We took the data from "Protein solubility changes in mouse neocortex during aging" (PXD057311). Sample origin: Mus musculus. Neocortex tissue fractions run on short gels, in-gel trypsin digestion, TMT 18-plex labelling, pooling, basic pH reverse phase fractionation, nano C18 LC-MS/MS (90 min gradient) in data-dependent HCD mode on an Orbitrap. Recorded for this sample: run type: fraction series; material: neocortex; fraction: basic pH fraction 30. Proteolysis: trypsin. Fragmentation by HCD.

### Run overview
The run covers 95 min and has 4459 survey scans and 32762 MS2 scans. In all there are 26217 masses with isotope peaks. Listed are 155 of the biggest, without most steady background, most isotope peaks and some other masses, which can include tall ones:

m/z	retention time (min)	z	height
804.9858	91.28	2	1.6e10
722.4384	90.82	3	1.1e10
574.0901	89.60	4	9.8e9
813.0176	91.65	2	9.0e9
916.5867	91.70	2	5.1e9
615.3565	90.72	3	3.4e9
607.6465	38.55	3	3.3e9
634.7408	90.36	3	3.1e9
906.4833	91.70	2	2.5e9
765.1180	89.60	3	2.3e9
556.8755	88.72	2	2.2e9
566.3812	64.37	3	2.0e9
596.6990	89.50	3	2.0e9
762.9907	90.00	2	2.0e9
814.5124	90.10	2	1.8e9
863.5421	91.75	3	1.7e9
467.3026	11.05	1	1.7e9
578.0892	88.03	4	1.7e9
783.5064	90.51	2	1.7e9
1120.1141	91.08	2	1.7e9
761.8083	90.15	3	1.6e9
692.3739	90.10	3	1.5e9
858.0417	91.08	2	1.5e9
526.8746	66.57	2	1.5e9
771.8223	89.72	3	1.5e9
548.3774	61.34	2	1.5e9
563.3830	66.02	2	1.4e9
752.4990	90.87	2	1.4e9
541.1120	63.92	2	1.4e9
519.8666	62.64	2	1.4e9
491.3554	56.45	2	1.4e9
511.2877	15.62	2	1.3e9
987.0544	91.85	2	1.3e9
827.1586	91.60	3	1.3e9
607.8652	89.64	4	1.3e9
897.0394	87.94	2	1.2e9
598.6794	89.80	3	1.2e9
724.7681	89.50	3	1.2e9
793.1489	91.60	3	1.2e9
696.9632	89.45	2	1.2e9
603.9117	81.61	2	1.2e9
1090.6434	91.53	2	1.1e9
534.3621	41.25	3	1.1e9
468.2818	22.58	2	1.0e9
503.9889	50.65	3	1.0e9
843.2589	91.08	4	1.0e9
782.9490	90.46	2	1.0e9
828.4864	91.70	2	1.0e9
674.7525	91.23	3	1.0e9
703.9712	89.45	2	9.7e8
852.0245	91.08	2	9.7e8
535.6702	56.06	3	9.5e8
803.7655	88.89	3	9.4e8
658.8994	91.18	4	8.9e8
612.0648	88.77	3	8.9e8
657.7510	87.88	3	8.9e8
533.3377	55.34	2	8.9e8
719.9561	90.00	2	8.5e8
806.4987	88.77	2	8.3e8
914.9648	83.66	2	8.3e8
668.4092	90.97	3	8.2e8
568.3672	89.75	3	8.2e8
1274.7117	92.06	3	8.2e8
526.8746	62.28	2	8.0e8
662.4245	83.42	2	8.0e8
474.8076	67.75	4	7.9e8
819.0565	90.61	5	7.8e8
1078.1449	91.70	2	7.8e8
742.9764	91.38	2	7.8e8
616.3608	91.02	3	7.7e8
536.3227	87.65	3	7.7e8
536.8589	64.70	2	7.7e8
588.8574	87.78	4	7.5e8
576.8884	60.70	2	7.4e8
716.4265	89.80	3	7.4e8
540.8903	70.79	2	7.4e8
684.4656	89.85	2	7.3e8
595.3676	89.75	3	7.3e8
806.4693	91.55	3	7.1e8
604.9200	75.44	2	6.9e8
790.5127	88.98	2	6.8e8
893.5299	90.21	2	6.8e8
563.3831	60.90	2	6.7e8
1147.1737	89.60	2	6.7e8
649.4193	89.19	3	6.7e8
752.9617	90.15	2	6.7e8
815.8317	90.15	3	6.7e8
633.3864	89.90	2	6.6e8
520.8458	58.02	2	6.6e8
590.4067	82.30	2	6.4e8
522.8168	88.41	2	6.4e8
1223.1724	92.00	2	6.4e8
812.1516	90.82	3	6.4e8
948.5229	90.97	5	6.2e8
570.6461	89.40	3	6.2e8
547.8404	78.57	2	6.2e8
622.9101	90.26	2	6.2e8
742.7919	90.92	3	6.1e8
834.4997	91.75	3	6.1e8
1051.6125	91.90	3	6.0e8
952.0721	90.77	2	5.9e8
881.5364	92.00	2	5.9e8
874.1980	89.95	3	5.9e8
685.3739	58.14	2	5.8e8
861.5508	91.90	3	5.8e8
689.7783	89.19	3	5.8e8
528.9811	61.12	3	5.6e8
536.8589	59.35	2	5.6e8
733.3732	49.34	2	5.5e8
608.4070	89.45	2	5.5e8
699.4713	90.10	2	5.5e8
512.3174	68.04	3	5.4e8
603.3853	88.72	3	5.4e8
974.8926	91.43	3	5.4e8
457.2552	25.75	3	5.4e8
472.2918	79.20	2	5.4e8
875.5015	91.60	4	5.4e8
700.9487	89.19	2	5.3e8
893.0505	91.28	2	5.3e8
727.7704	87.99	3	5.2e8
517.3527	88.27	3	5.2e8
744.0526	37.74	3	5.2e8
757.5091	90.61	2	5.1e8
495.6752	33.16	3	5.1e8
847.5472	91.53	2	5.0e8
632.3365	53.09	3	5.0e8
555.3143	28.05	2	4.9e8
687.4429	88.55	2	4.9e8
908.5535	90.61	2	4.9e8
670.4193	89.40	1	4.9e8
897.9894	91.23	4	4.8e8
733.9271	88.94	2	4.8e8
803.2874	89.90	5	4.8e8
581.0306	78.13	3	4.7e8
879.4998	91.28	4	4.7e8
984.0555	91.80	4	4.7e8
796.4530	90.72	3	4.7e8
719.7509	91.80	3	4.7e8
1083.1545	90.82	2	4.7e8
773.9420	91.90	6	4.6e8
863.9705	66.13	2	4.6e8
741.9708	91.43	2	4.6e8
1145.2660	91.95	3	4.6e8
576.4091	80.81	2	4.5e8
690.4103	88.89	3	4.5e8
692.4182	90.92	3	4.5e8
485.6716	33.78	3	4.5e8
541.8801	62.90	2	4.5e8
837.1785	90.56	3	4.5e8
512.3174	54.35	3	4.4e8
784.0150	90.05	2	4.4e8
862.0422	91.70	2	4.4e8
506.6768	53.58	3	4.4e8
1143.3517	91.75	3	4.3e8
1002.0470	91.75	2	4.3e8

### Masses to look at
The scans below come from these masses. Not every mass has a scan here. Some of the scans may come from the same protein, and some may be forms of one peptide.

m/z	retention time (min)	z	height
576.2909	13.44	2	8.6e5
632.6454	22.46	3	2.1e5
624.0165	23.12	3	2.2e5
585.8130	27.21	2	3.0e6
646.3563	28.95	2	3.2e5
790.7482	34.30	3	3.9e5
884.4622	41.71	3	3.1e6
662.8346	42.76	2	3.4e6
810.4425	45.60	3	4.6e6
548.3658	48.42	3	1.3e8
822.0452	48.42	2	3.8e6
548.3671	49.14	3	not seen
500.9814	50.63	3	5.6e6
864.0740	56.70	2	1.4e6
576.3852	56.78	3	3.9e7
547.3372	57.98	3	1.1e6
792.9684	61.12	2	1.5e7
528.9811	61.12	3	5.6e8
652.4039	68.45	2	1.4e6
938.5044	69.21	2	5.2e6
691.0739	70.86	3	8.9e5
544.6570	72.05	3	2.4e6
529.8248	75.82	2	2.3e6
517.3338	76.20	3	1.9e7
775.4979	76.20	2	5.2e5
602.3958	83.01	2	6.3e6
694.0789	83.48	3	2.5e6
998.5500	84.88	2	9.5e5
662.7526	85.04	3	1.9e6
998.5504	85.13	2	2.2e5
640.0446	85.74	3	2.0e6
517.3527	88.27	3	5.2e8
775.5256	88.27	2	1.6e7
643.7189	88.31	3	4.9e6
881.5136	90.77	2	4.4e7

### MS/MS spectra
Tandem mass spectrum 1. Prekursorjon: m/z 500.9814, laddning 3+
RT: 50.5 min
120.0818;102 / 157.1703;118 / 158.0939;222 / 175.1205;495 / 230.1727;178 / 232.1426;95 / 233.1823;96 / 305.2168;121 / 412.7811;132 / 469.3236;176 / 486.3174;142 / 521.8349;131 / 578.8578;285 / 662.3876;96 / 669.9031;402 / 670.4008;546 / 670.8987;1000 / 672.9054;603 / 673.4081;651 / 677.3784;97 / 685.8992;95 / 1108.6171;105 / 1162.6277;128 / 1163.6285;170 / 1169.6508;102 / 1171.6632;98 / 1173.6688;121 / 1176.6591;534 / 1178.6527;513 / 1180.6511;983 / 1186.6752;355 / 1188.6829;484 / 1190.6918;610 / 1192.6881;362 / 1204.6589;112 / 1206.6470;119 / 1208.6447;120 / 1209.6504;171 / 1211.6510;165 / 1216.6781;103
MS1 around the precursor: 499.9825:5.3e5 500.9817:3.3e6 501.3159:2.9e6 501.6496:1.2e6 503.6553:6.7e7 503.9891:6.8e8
Peptide matches:
#1 [TMTpro]-SK[TMTpro]FANLGR: 99%
From: Phosphatase and actin regulator 1 (Phactr1, Q2M3X8)
Peak identities:
imm(F) 120.08
y1-NH3 158.09
y1 175.12
y2 232.14
cleaved tag 305.22
b2^2 412.78
b3^2 486.32
b4^2 521.83
b5^2 578.86
y6 677.38

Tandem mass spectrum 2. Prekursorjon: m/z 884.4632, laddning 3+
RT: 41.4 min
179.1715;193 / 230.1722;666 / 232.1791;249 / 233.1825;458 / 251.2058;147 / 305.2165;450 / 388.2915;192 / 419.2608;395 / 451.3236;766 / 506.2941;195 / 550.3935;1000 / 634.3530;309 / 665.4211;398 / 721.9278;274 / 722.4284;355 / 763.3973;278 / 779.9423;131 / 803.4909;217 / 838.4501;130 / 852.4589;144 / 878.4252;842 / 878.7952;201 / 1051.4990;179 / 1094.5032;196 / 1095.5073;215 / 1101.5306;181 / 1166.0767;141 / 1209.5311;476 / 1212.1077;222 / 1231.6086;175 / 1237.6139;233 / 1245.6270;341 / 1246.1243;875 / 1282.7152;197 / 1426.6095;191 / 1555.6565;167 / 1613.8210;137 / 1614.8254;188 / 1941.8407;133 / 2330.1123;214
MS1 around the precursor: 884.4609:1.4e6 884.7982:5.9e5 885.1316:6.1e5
Peptide matches:
#1 [TMTpro]-NSQEDSEDSEEK[TMTpro]DVK[TMTpro]: 99%
From: Nuclear ubiquitous casein and cyclin-dependent kinase substrate 1 (Nucks1, Q80XU3)
Peak identities:
cleaved tag 305.22
b1 419.26
y1 451.32
b2 506.29
y2 550.39
b3 634.35
y3 665.42
y7^2 721.93
y7^2+i 722.43
b4 763.40
b5 878.43
b13^2 1051.50
b7 1094.50
b7+i 1095.51
b8 1209.53

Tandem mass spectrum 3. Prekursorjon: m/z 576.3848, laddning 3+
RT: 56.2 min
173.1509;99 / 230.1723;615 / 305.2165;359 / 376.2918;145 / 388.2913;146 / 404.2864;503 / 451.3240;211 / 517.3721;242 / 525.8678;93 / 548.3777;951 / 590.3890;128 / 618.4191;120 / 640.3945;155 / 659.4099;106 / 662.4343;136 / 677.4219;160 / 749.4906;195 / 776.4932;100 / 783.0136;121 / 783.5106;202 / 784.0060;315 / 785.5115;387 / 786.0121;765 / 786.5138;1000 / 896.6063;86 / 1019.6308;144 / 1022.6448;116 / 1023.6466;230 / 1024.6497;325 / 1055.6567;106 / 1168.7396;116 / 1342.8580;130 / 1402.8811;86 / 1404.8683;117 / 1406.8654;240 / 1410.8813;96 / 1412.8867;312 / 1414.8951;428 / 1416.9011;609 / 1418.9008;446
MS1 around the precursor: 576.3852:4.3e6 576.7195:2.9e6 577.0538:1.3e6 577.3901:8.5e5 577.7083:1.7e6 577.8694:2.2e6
Peptide matches:
#1 [TMTpro]-VLTK[TMTpro]EPK[TMTpro]: 99%
From: Cullin-3 (Cul3, Q9JLV5)
Peak identities:
cleaved tag 305.22
a1 376.29
b1 404.29
y1 451.32
b2 517.37
b4^2 525.87
y2 548.38
b5^2 590.39
b3 618.42
y3-H2O 659.41
y6^2 662.43
y3 677.42
internal-LTK[TMTpro]E 776.49

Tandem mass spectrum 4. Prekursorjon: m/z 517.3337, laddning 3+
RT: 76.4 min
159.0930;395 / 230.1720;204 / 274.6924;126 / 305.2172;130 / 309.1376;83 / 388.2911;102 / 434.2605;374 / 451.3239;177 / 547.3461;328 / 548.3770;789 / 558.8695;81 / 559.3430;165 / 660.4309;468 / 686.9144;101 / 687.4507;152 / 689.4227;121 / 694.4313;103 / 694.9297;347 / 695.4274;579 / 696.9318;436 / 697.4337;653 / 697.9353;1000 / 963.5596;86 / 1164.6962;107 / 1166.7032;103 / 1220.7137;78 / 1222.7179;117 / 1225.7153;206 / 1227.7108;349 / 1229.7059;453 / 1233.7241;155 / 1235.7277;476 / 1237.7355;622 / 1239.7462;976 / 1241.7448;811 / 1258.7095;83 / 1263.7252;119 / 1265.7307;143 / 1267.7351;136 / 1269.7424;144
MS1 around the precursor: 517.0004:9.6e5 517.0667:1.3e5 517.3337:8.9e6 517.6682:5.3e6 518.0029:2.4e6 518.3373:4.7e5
Peptide matches:
#1 [TMTpro]-EILWRPK[TMTpro]: 99%
From: Asparagine synthetase [glutamine-hydrolyzing] (Asns, Q61024)
Peak identities:
imm(W) 159.09
y2^2 274.69
cleaved tag 305.22
b1 434.26
y1 451.32
b2 547.35
y2 548.38
y6^2 558.87
b3 660.43
y3-NH3 687.45

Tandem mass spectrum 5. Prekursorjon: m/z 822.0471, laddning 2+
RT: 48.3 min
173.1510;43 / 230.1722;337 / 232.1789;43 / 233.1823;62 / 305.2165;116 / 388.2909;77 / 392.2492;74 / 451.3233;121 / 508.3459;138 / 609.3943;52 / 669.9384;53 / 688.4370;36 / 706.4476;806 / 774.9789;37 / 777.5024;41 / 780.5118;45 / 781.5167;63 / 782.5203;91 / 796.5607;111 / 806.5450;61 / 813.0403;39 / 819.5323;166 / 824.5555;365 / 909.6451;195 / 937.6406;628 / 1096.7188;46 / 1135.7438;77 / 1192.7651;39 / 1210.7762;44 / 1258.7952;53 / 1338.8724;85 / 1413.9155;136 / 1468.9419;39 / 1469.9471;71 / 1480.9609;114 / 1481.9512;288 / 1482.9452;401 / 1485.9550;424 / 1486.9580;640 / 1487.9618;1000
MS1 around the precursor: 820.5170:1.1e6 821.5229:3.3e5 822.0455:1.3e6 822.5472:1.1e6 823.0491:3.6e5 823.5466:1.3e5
Peptide matches:
#1 [TMTpro]-SK[TMTpro]LPTGK[TMTpro]: 99%
From: Cytoplasmic dynein 1 light intermediate chain 1 (Dync1li1, Q8R1Q8)
Peak identities:
cleaved tag 305.22
b1 392.25
y1 451.32
y2 508.35
y3 609.39
y4-H2O 688.44
y4 706.45
a2 796.56
b2-H2O 806.55
parent-H2O^2 813.04
y5 819.53
b2 824.56
a3 909.65
b3 937.64
b5 1135.74
b6 1192.77

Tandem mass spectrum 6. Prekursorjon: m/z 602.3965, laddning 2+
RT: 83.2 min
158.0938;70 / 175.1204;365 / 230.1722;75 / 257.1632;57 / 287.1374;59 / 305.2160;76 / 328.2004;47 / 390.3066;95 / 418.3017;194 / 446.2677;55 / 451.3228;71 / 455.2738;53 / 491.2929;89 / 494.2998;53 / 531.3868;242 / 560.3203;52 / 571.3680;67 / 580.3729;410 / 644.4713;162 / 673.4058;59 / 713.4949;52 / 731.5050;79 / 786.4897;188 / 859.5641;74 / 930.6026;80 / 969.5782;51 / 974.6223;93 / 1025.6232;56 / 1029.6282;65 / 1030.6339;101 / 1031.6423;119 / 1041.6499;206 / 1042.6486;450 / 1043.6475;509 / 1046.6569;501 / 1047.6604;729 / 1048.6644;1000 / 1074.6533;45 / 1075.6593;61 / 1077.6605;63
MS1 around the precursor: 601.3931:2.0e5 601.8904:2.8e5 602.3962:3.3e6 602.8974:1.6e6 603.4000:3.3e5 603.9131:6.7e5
Peptide matches:
#1 [TMTpro]-ILLSQAVR: 65%
#2 [TMTpro]-LLISQAVR: 35%
The I/L forms fit the peaks equally well.
From: Atlastin-1 (Atl1, Q8BH66) (or a close relative)
Peak identities (best match):
y1-NH3 158.09
y1 175.12
y2-NH3 257.16
internal-SQA 287.14
cleaved tag 305.22
y3-NH3 328.20
a1 390.31
b1 418.30
y4-H2O 455.27
b2 531.39
y5 560.32
b3 644.47
y6 673.41
b4-H2O 713.49
b4 731.51
y7 786.49
b5 859.56
b6 930.60

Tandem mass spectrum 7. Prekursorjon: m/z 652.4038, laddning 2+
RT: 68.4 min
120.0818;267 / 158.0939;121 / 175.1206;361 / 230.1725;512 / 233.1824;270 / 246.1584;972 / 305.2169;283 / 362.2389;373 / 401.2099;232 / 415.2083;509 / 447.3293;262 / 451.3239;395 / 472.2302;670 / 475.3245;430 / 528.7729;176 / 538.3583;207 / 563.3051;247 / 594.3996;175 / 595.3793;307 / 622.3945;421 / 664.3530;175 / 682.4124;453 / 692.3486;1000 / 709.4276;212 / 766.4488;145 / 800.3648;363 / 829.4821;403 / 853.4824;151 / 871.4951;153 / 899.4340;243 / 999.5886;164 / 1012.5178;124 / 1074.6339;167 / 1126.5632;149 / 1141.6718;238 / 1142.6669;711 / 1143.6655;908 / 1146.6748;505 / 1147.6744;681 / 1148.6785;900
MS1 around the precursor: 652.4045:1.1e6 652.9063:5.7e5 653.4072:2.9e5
Peptide matches:
#1 [TMTpro]-GLFSGSK[TMTpro]: 99%
From: Phosphofurin acidic cluster sorting protein 1 (Pacs1, Q8K212) (or a close relative)
Peak identities:
imm(F) 120.08
cleaved tag 305.22
b1 362.24
a2 447.33
y1 451.32
b2 475.32
y2 538.36
a3 594.40
y3 595.38
b3 622.39
y4 682.41
b4 709.43
b5 766.45
y5 829.48
b6 853.48

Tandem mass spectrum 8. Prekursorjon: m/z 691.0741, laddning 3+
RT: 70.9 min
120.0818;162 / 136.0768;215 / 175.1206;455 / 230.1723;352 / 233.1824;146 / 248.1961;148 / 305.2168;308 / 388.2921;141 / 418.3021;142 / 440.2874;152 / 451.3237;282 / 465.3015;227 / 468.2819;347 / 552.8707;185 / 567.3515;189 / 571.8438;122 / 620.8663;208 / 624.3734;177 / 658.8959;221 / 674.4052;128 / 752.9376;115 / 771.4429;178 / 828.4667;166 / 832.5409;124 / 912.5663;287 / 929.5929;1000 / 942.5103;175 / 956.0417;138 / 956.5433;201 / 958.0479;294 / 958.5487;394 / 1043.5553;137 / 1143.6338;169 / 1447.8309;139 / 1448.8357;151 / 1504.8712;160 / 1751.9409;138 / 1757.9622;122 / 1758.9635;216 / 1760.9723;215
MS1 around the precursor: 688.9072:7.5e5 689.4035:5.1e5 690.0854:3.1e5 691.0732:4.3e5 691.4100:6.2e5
Peptide matches:
#1 [TMTpro]-YVGFGNTVPPQK[TMTpro]R: 99%
From: ADP-ribosylation factor GTPase-activating protein 1 (Arfgap1, Q9EPJ9)
Peak identities:
imm(F) 120.08
imm(Y) 136.08
y1 175.12
cleaved tag 305.22
a1 440.29
y5^2 465.30
b1 468.28
b2 567.35
b3 624.37
y11^2 752.94
b4 771.44
b5 828.47
y4 832.54
y5-NH3 912.57
y5 929.59
b6 942.51
b7 1043.56
y11 1504.87

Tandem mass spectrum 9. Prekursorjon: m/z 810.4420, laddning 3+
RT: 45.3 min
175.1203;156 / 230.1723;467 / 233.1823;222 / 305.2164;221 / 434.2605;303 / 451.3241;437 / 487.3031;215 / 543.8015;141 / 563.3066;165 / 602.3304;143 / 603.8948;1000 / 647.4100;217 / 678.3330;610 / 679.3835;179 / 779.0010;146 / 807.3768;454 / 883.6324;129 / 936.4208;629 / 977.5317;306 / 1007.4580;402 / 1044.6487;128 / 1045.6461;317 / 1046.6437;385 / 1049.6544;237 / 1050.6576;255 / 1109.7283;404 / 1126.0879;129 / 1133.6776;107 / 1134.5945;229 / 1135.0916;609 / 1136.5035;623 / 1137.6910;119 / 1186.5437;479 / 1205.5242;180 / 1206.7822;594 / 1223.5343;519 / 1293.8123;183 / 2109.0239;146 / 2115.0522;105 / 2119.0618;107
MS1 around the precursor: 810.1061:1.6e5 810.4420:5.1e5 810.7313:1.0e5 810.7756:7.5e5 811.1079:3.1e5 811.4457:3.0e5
Peptide matches:
#1 [TMTpro]-EEDEEAESPPEK[TMTpro]K[TMTpro]: 99%
From: Nuclear ubiquitous casein and cyclin-dependent kinase substrate 1 (Nucks1, Q80XU3)
Peak identities:
cleaved tag 305.22
b1 434.26
y1 451.32
b2 563.31
y5^2 603.89
y6^2 647.41
b3 678.33
b4 807.38
y2 883.63
b5 936.42
b6 1007.46
y4 1109.73
b7 1136.50
b8-H2O 1205.52
y5 1206.78
b8 1223.53
y6 1293.81
Further peaks fit a co-eluting peptide: [TMTpro]-LQASSEGHEPQEDDDLAQR (3+), giving y1 175.12, y4 487.30, y5 602.33, b7 977.53, y10 1186.54

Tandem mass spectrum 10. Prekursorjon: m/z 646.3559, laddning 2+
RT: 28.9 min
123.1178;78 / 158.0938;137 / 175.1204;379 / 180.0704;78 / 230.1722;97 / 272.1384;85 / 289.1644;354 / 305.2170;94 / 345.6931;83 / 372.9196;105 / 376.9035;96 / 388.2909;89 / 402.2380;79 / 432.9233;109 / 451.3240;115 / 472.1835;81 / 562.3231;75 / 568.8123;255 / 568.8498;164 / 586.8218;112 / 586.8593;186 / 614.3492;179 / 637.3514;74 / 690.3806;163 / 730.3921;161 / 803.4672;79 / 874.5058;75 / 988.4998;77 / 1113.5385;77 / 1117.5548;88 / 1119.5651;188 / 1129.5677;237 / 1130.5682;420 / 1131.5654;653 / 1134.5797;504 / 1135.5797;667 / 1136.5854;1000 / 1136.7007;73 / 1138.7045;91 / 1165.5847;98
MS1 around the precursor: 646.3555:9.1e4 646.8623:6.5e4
Peptide matches:
#1 [TMTpro]-GAEQLAEGGR: 99%
From: RNA cytosine C(5)-methyltransferase NSUN2 (Nsun2, Q1HFZ0)
Peak identities:
y1-NH3 158.09
y1 175.12
y3-NH3 272.14
y3 289.16
cleaved tag 305.22
b3 562.32
parent-H2O^2 637.35
b4 690.38
y7 730.39
b5 803.47
b6 874.51

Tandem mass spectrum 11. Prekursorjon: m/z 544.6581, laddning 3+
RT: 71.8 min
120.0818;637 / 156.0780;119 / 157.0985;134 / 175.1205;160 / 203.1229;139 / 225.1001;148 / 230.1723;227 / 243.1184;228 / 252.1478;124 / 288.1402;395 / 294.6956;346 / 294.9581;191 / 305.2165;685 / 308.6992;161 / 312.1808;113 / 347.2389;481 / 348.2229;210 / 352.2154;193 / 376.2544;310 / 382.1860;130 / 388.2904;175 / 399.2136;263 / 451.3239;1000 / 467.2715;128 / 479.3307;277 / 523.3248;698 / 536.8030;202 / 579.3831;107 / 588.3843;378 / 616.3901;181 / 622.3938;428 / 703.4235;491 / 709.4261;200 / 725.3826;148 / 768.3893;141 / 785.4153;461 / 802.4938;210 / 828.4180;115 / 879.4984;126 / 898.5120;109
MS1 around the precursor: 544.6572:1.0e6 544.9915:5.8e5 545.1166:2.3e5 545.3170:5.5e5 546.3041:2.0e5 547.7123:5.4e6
Peptide matches:
#1 [TMTpro]-AFVSTSFHK[TMTpro]: 99%
From: Protein ELYS (Ahctf1, Q8CJF7)
Peak identities:
imm(F) 120.08
y2^2 294.70
cleaved tag 305.22
b1 376.25
y1 451.32
b2 523.32
y2 588.38
b3 622.39
b4 709.43
b6-H2O 879.50

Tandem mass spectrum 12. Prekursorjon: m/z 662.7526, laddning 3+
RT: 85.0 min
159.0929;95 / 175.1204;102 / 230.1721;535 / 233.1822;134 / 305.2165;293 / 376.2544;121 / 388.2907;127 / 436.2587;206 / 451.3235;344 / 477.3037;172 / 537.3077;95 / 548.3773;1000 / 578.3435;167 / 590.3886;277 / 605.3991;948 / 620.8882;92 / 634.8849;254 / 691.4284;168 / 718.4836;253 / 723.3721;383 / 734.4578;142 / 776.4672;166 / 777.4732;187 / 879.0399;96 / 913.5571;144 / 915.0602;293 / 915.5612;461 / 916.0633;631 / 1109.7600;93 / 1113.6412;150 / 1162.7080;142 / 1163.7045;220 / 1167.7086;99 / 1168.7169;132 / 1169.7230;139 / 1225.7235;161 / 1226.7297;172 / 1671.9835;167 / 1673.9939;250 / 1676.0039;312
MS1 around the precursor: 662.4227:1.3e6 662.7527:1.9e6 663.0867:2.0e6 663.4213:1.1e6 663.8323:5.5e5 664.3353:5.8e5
Peptide matches:
#1 [TMTpro]-MTADK[TMTpro]LIGPK[TMTpro]: 99%
From: DnaJ heat shock protein family (Hsp40) member C13 (Dnajc13, D4AFX7)
Peak identities:
cleaved tag 305.22
b1 436.26
y1 451.32
b2 537.31
y2 548.38
b5^2 578.34
y3 605.40
b6^2 634.88
b7^2 691.43
y4 718.48
b4 723.37

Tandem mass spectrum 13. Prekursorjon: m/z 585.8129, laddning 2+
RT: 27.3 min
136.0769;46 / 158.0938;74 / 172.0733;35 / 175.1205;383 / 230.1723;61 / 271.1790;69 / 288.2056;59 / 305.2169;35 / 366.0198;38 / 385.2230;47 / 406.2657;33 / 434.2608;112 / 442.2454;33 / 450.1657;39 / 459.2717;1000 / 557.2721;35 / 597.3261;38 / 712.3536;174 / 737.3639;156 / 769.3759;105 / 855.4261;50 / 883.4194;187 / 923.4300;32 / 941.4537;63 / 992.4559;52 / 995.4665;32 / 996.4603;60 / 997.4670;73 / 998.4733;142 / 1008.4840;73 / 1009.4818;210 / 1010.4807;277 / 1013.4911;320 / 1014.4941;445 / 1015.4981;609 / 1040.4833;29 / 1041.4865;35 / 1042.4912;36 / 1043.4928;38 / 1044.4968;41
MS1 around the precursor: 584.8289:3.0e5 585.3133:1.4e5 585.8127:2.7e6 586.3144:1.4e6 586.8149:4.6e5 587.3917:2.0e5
Peptide matches:
#1 [TMTpro]-EYDGNIR: 99%
From: Dual E2 ubiquitin-conjugating enzyme/E3 ubiquitin-protein ligase BIRC6 (Birc6, O88738)
Peak identities:
imm(Y) 136.08
y1-NH3 158.09
internal-GN 172.07
y1 175.12
y2-NH3 271.18
y2 288.21
cleaved tag 305.22
y3-NH3 385.22
a1 406.27
b1 434.26
y4-NH3 442.25
internal-YDGN 450.17
y4 459.27
y5-NH3 557.27
b2 597.33
b3 712.35
y6 737.36
b4 769.38
a5 855.43
b5 883.42

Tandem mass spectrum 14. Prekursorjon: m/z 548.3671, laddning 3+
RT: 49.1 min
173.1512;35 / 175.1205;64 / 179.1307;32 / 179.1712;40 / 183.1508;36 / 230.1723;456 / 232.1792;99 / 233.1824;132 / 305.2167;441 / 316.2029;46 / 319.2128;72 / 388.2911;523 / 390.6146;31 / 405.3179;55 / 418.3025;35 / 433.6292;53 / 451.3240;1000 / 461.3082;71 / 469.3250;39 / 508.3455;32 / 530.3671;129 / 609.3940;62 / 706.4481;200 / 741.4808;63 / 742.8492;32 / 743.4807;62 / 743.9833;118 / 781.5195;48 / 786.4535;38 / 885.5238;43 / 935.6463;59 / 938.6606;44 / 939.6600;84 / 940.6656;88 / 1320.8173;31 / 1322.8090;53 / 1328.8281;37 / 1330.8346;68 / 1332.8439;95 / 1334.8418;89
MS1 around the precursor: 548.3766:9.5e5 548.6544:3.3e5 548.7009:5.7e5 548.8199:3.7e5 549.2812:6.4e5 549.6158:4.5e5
Same neutral mass as scan 5, at another charge. The peaks in common include that scan's y1, y2, y3 and y4.
Peptide matches:
#1 [TMTpro]-SK[TMTpro]LPTGK[TMTpro]: 95%
From: Cytoplasmic dynein 1 light intermediate chain 1 (Dync1li1, Q8R1Q8)
Peak identities:
cleaved tag 305.22
y1 451.32
b3^2 469.33
y2 508.35
y3 609.39
y4 706.45

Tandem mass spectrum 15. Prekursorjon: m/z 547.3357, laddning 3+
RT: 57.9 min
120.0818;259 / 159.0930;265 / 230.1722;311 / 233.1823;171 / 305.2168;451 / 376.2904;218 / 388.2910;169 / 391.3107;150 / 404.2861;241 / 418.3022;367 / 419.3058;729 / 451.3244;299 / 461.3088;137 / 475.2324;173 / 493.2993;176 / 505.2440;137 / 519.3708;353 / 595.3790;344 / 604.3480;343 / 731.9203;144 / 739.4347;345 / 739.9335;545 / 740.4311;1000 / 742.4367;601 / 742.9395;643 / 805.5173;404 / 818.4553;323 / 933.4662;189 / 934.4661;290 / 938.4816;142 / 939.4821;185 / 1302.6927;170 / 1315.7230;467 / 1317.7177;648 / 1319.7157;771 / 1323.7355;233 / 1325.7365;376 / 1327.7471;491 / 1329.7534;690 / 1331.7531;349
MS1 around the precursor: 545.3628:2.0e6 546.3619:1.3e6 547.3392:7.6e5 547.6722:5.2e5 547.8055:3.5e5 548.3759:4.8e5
Peptide matches:
#1 [TMTpro]-TSWRPLGSK[TMTpro]: 90%
From: Protein FAM53B (Fam53b, Q8BGR5)
Peak identities:
imm(W) 159.09
cleaved tag 305.22
y1 451.32
b2 493.30
y3 595.38
y5 805.52
b4-NH3 818.46

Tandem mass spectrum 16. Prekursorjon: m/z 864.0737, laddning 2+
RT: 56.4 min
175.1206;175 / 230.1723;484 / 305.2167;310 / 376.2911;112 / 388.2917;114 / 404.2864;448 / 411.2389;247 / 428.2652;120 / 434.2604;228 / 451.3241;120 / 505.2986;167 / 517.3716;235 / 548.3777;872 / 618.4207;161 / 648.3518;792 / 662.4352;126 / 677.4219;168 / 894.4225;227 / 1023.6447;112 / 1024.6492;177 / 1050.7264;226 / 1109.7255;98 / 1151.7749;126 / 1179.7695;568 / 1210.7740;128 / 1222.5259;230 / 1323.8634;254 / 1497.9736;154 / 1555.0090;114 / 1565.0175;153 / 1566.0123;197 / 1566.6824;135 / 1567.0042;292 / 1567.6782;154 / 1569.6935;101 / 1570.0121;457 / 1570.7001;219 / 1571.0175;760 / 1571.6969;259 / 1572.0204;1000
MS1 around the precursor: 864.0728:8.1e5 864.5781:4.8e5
Same neutral mass as scan 3, at another charge and at about the same time. Shared peaks include that scan's b1, b2, b3, y1, y2, y3 and y6^2.
Peptide matches:
#1 [TMTpro]-VLTK[TMTpro]EPK[TMTpro]: 99%
From: Cullin-3 (Cul3, Q9JLV5)
Peak identities:
cleaved tag 305.22
a1 376.29
b1 404.29
y1 451.32
b2 517.37
y2 548.38
b3 618.42
y6^2 662.44
y3 677.42
b4 1050.73
y4 1109.73
a5 1151.77
b5 1179.77
y5 1210.77
y6 1323.86

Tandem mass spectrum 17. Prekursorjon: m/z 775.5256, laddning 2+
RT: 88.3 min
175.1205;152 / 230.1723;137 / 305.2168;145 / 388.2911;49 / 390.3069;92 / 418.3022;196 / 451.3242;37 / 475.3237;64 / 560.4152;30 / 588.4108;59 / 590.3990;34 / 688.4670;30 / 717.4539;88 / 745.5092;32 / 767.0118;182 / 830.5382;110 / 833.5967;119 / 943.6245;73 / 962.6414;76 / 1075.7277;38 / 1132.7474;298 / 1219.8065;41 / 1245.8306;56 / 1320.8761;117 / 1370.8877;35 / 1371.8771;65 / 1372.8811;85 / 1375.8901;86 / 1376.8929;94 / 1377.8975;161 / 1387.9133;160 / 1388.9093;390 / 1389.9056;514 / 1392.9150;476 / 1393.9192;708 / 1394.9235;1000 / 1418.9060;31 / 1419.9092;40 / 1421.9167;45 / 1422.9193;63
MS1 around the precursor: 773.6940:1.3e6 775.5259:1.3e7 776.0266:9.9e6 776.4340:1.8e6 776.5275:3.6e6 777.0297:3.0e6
Peptide matches:
#1 [TMTpro]-IGIEIIK[TMTpro]R: 99%
From: 60 kDa heat shock protein, mitochondrial (Hspd1, P63038)
Peak identities:
y1 175.12
cleaved tag 305.22
a1 390.31
b1 418.30
b2 475.32
a3 560.42
b3 588.41
y2-NH3 590.40
b7^2 688.47
b4 717.45
parent-NH3^2 767.01
b5 830.54
y4 833.60
b6 943.62
y5 962.64
y6 1075.73
y7 1132.75

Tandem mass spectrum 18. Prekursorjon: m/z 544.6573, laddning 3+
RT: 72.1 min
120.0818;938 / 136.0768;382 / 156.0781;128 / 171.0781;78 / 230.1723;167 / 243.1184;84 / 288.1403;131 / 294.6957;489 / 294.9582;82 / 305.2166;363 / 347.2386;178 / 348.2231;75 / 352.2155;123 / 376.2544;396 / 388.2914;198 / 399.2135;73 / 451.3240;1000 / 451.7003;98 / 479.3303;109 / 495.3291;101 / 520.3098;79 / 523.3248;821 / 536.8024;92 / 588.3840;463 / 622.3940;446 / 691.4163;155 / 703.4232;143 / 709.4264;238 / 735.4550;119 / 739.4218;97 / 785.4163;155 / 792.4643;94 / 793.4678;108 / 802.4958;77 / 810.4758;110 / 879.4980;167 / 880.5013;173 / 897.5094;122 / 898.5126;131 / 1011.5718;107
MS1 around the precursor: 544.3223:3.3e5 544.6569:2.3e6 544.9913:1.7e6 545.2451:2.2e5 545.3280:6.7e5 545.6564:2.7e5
The same precursor as scan 11 and at about the same time. Recurring here: that scan's b1, b2, b3, b4, y1, y2 and y2^2.
Peptide matches:
#1 [TMTpro]-AFVSTSFHK[TMTpro]: 99%
From: Protein ELYS (Ahctf1, Q8CJF7)
Peak identities:
imm(F) 120.08
y2^2 294.70
cleaved tag 305.22
b1 376.25
y1 451.32
a2 495.33
b2 523.32
y2 588.38
b3 622.39
b4-H2O 691.42
b4 709.43
y3 735.46
b5-H2O 792.46
b5 810.48
b6-H2O 879.50
b6-H2O+i 880.50
b6 897.51
b6+i 898.51

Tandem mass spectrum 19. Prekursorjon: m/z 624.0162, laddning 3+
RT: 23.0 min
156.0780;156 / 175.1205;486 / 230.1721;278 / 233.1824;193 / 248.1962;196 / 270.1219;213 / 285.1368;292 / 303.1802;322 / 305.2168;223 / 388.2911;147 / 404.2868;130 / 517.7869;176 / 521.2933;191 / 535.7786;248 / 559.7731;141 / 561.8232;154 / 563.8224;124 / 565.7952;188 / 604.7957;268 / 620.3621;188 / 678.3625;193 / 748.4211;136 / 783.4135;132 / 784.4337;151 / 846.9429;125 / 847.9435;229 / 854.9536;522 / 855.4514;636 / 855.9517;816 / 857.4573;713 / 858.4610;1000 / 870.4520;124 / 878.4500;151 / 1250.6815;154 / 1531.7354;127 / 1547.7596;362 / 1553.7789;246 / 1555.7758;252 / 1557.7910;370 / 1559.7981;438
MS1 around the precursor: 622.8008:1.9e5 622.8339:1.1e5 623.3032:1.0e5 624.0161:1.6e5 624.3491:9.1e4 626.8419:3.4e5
Peptide matches:
#1 [TMTpro]-SEVEEQK[TMTpro]EQR: 90%
From: Mutated in colorectal cancers (Mcc, E9PWI3)
Peak identities:
y1 175.12
y2 303.18
cleaved tag 305.22
b2 521.29
b3 620.36
b8^2 784.43
b5 878.45
y7 1250.68

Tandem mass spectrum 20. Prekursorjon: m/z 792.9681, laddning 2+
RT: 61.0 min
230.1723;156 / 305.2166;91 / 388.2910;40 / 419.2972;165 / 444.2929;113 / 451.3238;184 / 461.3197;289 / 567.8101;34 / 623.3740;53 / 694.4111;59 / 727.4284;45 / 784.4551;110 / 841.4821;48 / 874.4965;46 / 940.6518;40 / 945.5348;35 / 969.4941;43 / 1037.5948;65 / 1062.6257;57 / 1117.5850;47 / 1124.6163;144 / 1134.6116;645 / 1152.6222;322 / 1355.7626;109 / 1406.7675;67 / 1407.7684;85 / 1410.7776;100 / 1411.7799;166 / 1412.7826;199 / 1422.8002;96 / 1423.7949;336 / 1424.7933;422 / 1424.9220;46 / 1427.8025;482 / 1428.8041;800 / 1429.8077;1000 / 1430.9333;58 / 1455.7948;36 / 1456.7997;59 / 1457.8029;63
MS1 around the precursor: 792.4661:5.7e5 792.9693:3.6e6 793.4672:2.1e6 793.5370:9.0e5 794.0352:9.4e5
Peptide matches:
#1 [TMTpro]-RPWFAGDK[TMTpro]: 99%
From: Glutathione S-transferase Mu 1 (Gstm1, P10649) (or a close relative)
Peak identities:
cleaved tag 305.22
y1 451.32
b1 461.32
b7^2 567.81
y3 623.37
y4 694.41
b3-NH3 727.43
parent-NH3^2 784.46
y5 841.48
b4-NH3 874.50
b5-NH3 945.53
b7-NH3 1117.59
y7 1124.62
b7 1134.61

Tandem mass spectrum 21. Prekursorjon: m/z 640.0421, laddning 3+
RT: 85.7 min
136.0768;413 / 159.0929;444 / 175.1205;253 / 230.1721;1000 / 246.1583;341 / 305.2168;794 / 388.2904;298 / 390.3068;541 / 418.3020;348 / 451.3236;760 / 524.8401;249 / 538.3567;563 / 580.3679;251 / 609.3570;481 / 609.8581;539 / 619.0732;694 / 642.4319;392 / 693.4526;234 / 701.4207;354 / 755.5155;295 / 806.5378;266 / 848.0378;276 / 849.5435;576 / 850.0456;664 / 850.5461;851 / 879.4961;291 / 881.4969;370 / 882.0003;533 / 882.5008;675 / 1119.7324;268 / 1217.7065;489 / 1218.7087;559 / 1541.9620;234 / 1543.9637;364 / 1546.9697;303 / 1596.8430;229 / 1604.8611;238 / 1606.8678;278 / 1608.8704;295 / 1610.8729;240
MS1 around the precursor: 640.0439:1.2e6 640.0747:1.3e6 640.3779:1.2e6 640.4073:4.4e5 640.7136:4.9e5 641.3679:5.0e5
Peptide matches:
#1 [TMTpro]-RVVLWGSDYSK[TMTpro]: 90%
From: Echinoderm microtubule-associated protein-like 2 (Eml2, Q7TNG5)
Peak identities:
imm(Y) 136.08
imm(W) 159.09
cleaved tag 305.22
y1 451.32
y2 538.36
b8^2 609.36
b8^2+i 609.86
b3-NH3 642.43
y3 701.42
b4-NH3 755.52
b8 1217.71
b8+i 1218.71

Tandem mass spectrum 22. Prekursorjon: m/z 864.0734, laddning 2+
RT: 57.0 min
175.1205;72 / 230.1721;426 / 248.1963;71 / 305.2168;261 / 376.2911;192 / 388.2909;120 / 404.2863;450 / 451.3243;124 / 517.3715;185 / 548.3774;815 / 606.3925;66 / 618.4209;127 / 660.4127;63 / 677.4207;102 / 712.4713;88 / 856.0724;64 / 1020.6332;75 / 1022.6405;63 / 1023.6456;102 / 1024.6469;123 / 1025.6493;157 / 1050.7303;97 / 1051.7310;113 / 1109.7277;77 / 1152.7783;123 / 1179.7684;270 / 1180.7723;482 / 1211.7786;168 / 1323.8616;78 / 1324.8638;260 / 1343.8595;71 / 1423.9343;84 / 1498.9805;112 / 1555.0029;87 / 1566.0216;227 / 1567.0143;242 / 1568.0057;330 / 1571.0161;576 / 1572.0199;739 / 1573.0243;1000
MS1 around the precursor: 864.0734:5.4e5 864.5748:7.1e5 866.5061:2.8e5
The same neutral mass as scan 3, at another charge. Recurring here: scan 3's b1, b2, b3, y1, y2 and y3.
Peptide matches:
#1 [TMTpro]-VLTK[TMTpro]EPK[TMTpro]: 99%
From: Cullin-3 (Cul3, Q9JLV5)
Peak identities:
cleaved tag 305.22
a1 376.29
b1 404.29
y1 451.32
b2 517.37
y2 548.38
b3 618.42
y3 677.42
b4 1050.73
b4+i 1051.73
y4 1109.73
b5 1179.77
y6 1323.86

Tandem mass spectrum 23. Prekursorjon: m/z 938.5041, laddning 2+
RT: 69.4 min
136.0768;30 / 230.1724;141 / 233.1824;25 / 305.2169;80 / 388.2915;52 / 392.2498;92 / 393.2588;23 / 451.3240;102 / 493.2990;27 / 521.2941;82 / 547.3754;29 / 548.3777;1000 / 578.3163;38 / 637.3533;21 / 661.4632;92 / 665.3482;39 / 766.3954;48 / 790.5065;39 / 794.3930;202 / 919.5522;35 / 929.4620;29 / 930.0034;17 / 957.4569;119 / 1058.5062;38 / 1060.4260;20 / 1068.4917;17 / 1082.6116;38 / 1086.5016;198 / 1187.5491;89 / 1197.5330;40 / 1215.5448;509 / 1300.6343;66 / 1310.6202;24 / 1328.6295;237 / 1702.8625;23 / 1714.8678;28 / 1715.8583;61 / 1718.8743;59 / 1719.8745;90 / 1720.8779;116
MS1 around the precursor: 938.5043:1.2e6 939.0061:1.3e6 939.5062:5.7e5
Peptide matches:
#1 [TMTpro]-SEGSEYEEIPK[TMTpro]: 60%
#2 [TMTpro]-SEGSEYEELPK[TMTpro]: 40%
The I/L forms fit the peaks equally well.
From: Protein PRRC2A (Prrc2a, Q7TSC1)
Peak identities (best match):
imm(Y) 136.08
cleaved tag 305.22
b1 392.25
y1 451.32
a2 493.30
b2 521.29
y2 548.38
b3 578.32
a4 637.35
y3 661.46
b4 665.35
a5 766.40
y4 790.51
b5 794.39
y5 919.55
a6 929.46
b6 957.46
a7 1058.51
b7-H2O 1068.49
y6 1082.61
b7 1086.50
a8 1187.55
b8-H2O 1197.53
b8 1215.54
a9 1300.63
b9-H2O 1310.62
b9 1328.63

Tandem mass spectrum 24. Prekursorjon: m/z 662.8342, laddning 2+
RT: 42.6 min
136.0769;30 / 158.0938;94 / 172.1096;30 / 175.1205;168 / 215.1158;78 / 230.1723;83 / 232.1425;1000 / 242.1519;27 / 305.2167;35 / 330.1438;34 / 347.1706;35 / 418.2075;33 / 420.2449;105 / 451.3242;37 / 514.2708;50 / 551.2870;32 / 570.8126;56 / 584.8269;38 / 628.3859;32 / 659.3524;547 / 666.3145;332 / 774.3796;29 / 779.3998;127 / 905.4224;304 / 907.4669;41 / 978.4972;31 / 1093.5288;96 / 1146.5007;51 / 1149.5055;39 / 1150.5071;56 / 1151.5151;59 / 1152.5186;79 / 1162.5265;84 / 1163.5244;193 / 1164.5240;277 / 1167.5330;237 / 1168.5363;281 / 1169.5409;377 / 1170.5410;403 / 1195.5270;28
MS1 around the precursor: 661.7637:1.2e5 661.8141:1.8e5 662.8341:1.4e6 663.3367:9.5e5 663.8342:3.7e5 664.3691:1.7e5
Peptide matches:
#1 [TMTpro]-DMDLQADGR: 99%
From: Thrombomodulin (Thbd, P15306)
Peak identities:
y1-NH3 158.09
y1 175.12
y2-NH3 215.12
y2 232.14
internal-LQ 242.15
cleaved tag 305.22
y3-NH3 330.14
y3 347.17
y4 418.21
b1 420.24
b2 551.29
y6 659.35
b3 666.31
y7 774.38
b4 779.40
y8 905.42
b5 907.47
b6 978.50
b7 1093.53

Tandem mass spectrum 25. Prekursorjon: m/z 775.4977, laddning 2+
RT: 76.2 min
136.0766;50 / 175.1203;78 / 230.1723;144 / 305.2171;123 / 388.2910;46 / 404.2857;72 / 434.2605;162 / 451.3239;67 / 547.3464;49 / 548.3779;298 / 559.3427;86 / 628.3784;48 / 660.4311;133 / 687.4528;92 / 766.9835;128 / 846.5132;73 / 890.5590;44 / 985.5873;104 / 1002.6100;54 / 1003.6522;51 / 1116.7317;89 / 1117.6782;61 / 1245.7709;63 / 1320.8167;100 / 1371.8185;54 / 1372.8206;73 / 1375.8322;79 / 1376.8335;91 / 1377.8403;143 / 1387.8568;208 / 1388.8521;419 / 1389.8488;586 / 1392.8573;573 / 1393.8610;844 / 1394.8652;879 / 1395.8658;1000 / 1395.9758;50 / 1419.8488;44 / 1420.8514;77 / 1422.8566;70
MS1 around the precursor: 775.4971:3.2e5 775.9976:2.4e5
Same neutral mass as scan 4, in a different charge state and at about the same time. Shared peaks include that scan's b1, b2, b3, y1 and y2.
Peptide matches:
#1 [TMTpro]-EILWRPK[TMTpro]: 99%
From: Asparagine synthetase [glutamine-hydrolyzing] (Asns, Q61024)
Peak identities:
cleaved tag 305.22
b1 434.26
y1 451.32
b2 547.35
y2 548.38
b3 660.43
y3-NH3 687.45
parent-NH3^2 766.98
b4 846.51
y4 890.56
b5-NH3 985.59
b5 1002.61
y5 1003.65
y6 1116.73

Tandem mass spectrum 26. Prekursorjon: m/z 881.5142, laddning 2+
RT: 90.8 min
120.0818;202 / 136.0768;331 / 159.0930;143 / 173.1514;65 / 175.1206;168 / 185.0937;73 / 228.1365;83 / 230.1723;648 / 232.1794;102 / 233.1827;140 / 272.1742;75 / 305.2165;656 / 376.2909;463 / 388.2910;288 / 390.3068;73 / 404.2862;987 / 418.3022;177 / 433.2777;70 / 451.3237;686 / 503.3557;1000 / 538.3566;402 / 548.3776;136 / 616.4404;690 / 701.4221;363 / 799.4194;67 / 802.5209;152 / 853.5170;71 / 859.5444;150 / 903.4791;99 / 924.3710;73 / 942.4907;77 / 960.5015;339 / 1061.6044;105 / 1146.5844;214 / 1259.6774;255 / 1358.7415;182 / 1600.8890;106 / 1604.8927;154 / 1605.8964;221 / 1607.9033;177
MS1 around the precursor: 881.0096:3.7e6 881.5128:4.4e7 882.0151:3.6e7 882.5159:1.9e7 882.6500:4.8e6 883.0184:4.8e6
Compared with scan 21, this peptide measures about 156.09 Da lighter. Recurring here: that scan's y1, y2 and y3. Moved by the same mass: scan 21's b8 to 1061.60 (b7 here).
Peptide matches:
#1 [TMTpro]-VVLWGSDYSK[TMTpro]: 99%
From: Echinoderm microtubule-associated protein-like 2 (Eml2, Q7TNG5)
Peak identities:
imm(Y) 136.08
imm(W) 159.09
cleaved tag 305.22
a1 376.29
b1 404.29
y1 451.32
b2 503.36
y2 538.36
b3 616.44
y3 701.42
y4-NH3 799.42
b4 802.52
b5 859.54
y5 903.48
y6-H2O 942.49
y6 960.50
b7 1061.60
y7 1146.58
y8 1259.68
y9 1358.74

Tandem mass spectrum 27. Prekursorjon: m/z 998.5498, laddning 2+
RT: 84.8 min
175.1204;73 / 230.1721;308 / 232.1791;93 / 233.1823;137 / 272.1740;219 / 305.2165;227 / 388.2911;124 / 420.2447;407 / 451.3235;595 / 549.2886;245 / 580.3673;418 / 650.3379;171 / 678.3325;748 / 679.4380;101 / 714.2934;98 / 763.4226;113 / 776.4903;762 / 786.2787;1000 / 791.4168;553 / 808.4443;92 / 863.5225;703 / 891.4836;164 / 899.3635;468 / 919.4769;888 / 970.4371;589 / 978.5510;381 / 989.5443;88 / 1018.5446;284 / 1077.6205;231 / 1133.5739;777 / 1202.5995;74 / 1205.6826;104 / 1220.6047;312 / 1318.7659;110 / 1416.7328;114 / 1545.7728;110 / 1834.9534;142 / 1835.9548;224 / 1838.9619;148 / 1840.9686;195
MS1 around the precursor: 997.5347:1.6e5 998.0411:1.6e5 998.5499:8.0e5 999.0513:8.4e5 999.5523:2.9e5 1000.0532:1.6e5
Peptide matches:
#1 [TMTpro]-DEELQVDSPVEK[TMTpro]: 99%
From: Arf-GAP with Rho-GAP domain, ANK repeat and PH domain-containing protein 2 (Arap2, Q8BZ05)
Peak identities:
cleaved tag 305.22
b1 420.24
y1 451.32
b2 549.29
y2 580.37
a3 650.34
b3 678.33
y3 679.44
a4 763.42
y4 776.49
b4 791.42
y5 863.52
a5 891.48
b5 919.48
y6 978.55
parent-H2O^2 989.54
b6 1018.54
y7 1077.62
b7 1133.57
b8-H2O 1202.60
y8 1205.68
b8 1220.60
y9 1318.77
b10 1416.73
b11 1545.77

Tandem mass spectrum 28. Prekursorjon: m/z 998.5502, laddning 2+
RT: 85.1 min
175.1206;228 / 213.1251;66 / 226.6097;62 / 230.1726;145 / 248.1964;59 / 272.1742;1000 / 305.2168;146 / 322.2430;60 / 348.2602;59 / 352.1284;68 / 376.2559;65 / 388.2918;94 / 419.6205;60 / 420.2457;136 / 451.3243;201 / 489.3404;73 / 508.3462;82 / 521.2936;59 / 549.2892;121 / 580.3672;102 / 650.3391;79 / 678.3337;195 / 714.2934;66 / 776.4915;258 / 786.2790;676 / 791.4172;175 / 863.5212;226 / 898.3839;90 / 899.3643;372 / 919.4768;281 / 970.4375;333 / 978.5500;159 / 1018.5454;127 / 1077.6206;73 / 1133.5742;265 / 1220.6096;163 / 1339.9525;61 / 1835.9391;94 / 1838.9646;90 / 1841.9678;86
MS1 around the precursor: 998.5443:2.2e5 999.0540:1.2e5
The same precursor as scan 27 and at about the same time. Recurring here: that scan's b7, b8, y1, y2, y4, y5, y6 and y7.
Peptide matches:
#1 [TMTpro]-DEELQVDSPVEK[TMTpro]: 99%
From: Arf-GAP with Rho-GAP domain, ANK repeat and PH domain-containing protein 2 (Arap2, Q8BZ05)
Peak identities:
cleaved tag 305.22
b1 420.25
y1 451.32
a2 521.29
b2 549.29
y2 580.37
a3 650.34
b3 678.33
y4 776.49
b4 791.42
y5 863.52
b5 919.48
y6 978.55
b6 1018.55
y7 1077.62
b7 1133.57
b8 1220.61

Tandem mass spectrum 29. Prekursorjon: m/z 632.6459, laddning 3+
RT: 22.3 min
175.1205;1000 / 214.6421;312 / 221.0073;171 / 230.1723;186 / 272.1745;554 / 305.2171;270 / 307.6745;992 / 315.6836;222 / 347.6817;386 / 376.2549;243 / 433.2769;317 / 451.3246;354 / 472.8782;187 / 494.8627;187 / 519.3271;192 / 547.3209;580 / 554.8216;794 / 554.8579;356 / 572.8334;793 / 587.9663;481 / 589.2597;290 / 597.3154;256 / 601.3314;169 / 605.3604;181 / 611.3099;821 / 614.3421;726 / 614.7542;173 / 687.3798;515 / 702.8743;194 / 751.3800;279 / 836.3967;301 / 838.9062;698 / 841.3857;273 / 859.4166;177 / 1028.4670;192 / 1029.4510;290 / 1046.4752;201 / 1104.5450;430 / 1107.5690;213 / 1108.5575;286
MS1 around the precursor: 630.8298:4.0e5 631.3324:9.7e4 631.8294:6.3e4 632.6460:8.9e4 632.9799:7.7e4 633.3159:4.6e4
Peptide matches:
#1 [TMTpro]-AGNM[Oxidation]GVGMEDGERPR: 99%
From: Protein PRRC2A (Prrc2a, Q7TSC1)
Peak identities:
y1 175.12
y3^2 214.64
y2 272.17
cleaved tag 305.22
y5^2 307.67
b1 376.25
b2 433.28
a3 519.33
b3 547.32
y5-NH3 597.32
parent-CH4SO^3 611.31
y5 614.34
b5-CH4SO 687.38
b5 751.38
y7-NH3 841.39
y9-H2O 1028.47
y9-NH3 1029.45
y9 1046.48

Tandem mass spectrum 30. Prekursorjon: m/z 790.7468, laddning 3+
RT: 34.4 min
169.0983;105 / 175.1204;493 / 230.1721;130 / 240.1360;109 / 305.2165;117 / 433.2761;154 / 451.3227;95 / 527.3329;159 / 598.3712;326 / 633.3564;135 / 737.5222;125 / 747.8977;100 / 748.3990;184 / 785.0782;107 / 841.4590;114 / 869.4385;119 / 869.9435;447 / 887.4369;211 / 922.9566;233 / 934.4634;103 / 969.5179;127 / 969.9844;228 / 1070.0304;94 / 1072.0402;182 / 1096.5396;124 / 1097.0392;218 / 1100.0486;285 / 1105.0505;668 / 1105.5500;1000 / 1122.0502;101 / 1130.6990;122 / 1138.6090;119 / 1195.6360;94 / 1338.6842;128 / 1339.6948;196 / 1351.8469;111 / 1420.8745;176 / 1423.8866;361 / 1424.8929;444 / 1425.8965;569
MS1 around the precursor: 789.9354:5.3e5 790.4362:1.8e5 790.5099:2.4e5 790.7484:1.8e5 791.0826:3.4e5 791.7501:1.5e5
Peptide matches:
#1 [TMTpro]-QAEGGERGSGPAGAGGEAPAALR: 90%
From: Exosome complex component MTR3 (Exosc6, Q8BTW3)
Peak identities:
y1 175.12
internal-APA 240.14
cleaved tag 305.22
b1 433.28
y5 527.33
y6 598.37
b3 633.36
y17^2 747.90
parent-NH3^3 785.08
y9 841.46
y20^2 869.44
y11 969.52
y16 1338.68
y16+i 1339.69

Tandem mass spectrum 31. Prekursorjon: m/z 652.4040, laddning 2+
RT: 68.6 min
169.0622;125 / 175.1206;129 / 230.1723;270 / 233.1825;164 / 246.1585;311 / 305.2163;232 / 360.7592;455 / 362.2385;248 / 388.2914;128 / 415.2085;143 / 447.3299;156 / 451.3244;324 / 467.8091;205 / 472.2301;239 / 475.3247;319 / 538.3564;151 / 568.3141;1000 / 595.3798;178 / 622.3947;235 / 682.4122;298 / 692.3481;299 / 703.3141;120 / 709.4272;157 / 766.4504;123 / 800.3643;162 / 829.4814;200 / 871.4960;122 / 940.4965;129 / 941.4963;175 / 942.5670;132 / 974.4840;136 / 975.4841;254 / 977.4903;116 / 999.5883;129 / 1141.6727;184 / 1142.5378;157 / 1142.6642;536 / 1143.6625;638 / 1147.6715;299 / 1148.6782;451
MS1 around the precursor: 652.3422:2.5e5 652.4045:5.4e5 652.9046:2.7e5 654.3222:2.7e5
Same precursor as scan 7 and at about the same time. Recurring here: that scan's b3, b4, b5, y1, y2, y3, y4 and y5.
Peptide matches:
#1 [TMTpro]-GLFSGSK[TMTpro]: 99%
From: Phosphofurin acidic cluster sorting protein 1 (Pacs1, Q8K212) (or a close relative)
Peak identities:
cleaved tag 305.22
b1 362.24
a2 447.33
y1 451.32
b2 475.32
y2 538.36
y3 595.38
b3 622.39
y4 682.41
b4 709.43
b5 766.45
y5 829.48
y6 942.57

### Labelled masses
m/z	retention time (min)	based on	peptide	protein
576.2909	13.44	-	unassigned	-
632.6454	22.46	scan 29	[TMTpro]-AGNM[Oxidation]GVGMEDGERPR	Prrc2a
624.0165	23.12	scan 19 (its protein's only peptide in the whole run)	[TMTpro]-SEVEEQK[TMTpro]EQR	Mcc (rests on one peptide)
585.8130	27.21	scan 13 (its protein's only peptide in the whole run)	[TMTpro]-EYDGNIR	Birc6 (rests on one peptide)
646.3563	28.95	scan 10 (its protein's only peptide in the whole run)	[TMTpro]-GAEQLAEGGR	Nsun2 (rests on one peptide)
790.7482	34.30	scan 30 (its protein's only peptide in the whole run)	[TMTpro]-QAEGGERGSGPAGAGGEAPAALR	Exosc6 (rests on one peptide)
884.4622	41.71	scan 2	[TMTpro]-NSQEDSEDSEEK[TMTpro]DVK[TMTpro]	Nucks1
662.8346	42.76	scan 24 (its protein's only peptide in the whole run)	[TMTpro]-DMDLQADGR	Thbd (rests on one peptide)
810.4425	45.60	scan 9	[TMTpro]-EEDEEAESPPEK[TMTpro]K[TMTpro]	Nucks1
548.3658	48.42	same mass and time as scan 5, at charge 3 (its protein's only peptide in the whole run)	[TMTpro]-SK[TMTpro]LPTGK[TMTpro]	Dync1li1 (rests on one peptide)
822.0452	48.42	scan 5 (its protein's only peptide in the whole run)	[TMTpro]-SK[TMTpro]LPTGK[TMTpro]	Dync1li1 (rests on one peptide)
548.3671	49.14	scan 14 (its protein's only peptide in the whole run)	[TMTpro]-SK[TMTpro]LPTGK[TMTpro]	Dync1li1 (rests on one peptide)
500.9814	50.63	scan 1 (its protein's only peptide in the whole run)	[TMTpro]-SK[TMTpro]FANLGR	Phactr1 (rests on one peptide)
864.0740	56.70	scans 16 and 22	[TMTpro]-VLTK[TMTpro]EPK[TMTpro]	Cul3
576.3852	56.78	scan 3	[TMTpro]-VLTK[TMTpro]EPK[TMTpro]	Cul3
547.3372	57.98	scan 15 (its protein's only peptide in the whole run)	[TMTpro]-TSWRPLGSK[TMTpro]	Fam53b (rests on one peptide)
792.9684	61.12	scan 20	[TMTpro]-RPWFAGDK[TMTpro]	Gstm1 (or a close relative)
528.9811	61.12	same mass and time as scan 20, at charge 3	[TMTpro]-RPWFAGDK[TMTpro]	Gstm1 (or a close relative)
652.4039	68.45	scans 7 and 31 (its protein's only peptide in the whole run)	[TMTpro]-GLFSGSK[TMTpro]	Pacs1 (or a close relative) (rests on one peptide)
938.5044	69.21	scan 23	[TMTpro]-SEGSEYEEIPK[TMTpro] (I or L uncertain)	Prrc2a
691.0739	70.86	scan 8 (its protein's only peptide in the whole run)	[TMTpro]-YVGFGNTVPPQK[TMTpro]R	Arfgap1 (rests on one peptide)
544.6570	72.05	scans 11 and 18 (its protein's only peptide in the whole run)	[TMTpro]-AFVSTSFHK[TMTpro]	Ahctf1 (rests on one peptide)
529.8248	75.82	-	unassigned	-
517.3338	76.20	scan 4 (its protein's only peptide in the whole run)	[TMTpro]-EILWRPK[TMTpro]	Asns (rests on one peptide)
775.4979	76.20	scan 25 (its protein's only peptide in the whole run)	[TMTpro]-EILWRPK[TMTpro]	Asns (rests on one peptide)
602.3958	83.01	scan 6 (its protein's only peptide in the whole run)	[TMTpro]-ILLSQAVR (I or L uncertain)	Atl1 (or a close relative) (rests on one peptide)
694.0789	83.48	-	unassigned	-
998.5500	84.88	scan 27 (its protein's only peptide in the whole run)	[TMTpro]-DEELQVDSPVEK[TMTpro]	Arap2 (rests on one peptide)
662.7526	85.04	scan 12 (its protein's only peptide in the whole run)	[TMTpro]-MTADK[TMTpro]LIGPK[TMTpro]	Dnajc13 (rests on one peptide)
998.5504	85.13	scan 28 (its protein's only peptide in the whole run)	[TMTpro]-DEELQVDSPVEK[TMTpro]	Arap2 (rests on one peptide)
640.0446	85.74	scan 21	[TMTpro]-RVVLWGSDYSK[TMTpro]	Eml2
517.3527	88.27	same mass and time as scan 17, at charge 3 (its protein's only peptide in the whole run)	[TMTpro]-IGIEIIK[TMTpro]R	Hspd1 (rests on one peptide)
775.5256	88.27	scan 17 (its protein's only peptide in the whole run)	[TMTpro]-IGIEIIK[TMTpro]R	Hspd1 (rests on one peptide)
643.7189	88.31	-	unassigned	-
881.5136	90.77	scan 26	[TMTpro]-VVLWGSDYSK[TMTpro]	Eml2

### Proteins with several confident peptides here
- Scans 2 and 9: 2 peptides of Nuclear ubiquitous casein and cyclin-dependent kinase substrate 1 (Nucks1, Q80XU3). These scans cover residues 53-67 and 207-219 of its 234 residues.
- Scans 21 and 26: 2 peptides of Echinoderm microtubule-associated protein-like 2 (Eml2, Q7TNG5). These scans cover residues 317-327 of its 649 residues.
- Scans 23 and 29: 2 peptides of Protein PRRC2A (Prrc2a, Q7TSC1). These scans cover residues 1087-1097 and 1222-1236 of its 2158 residues.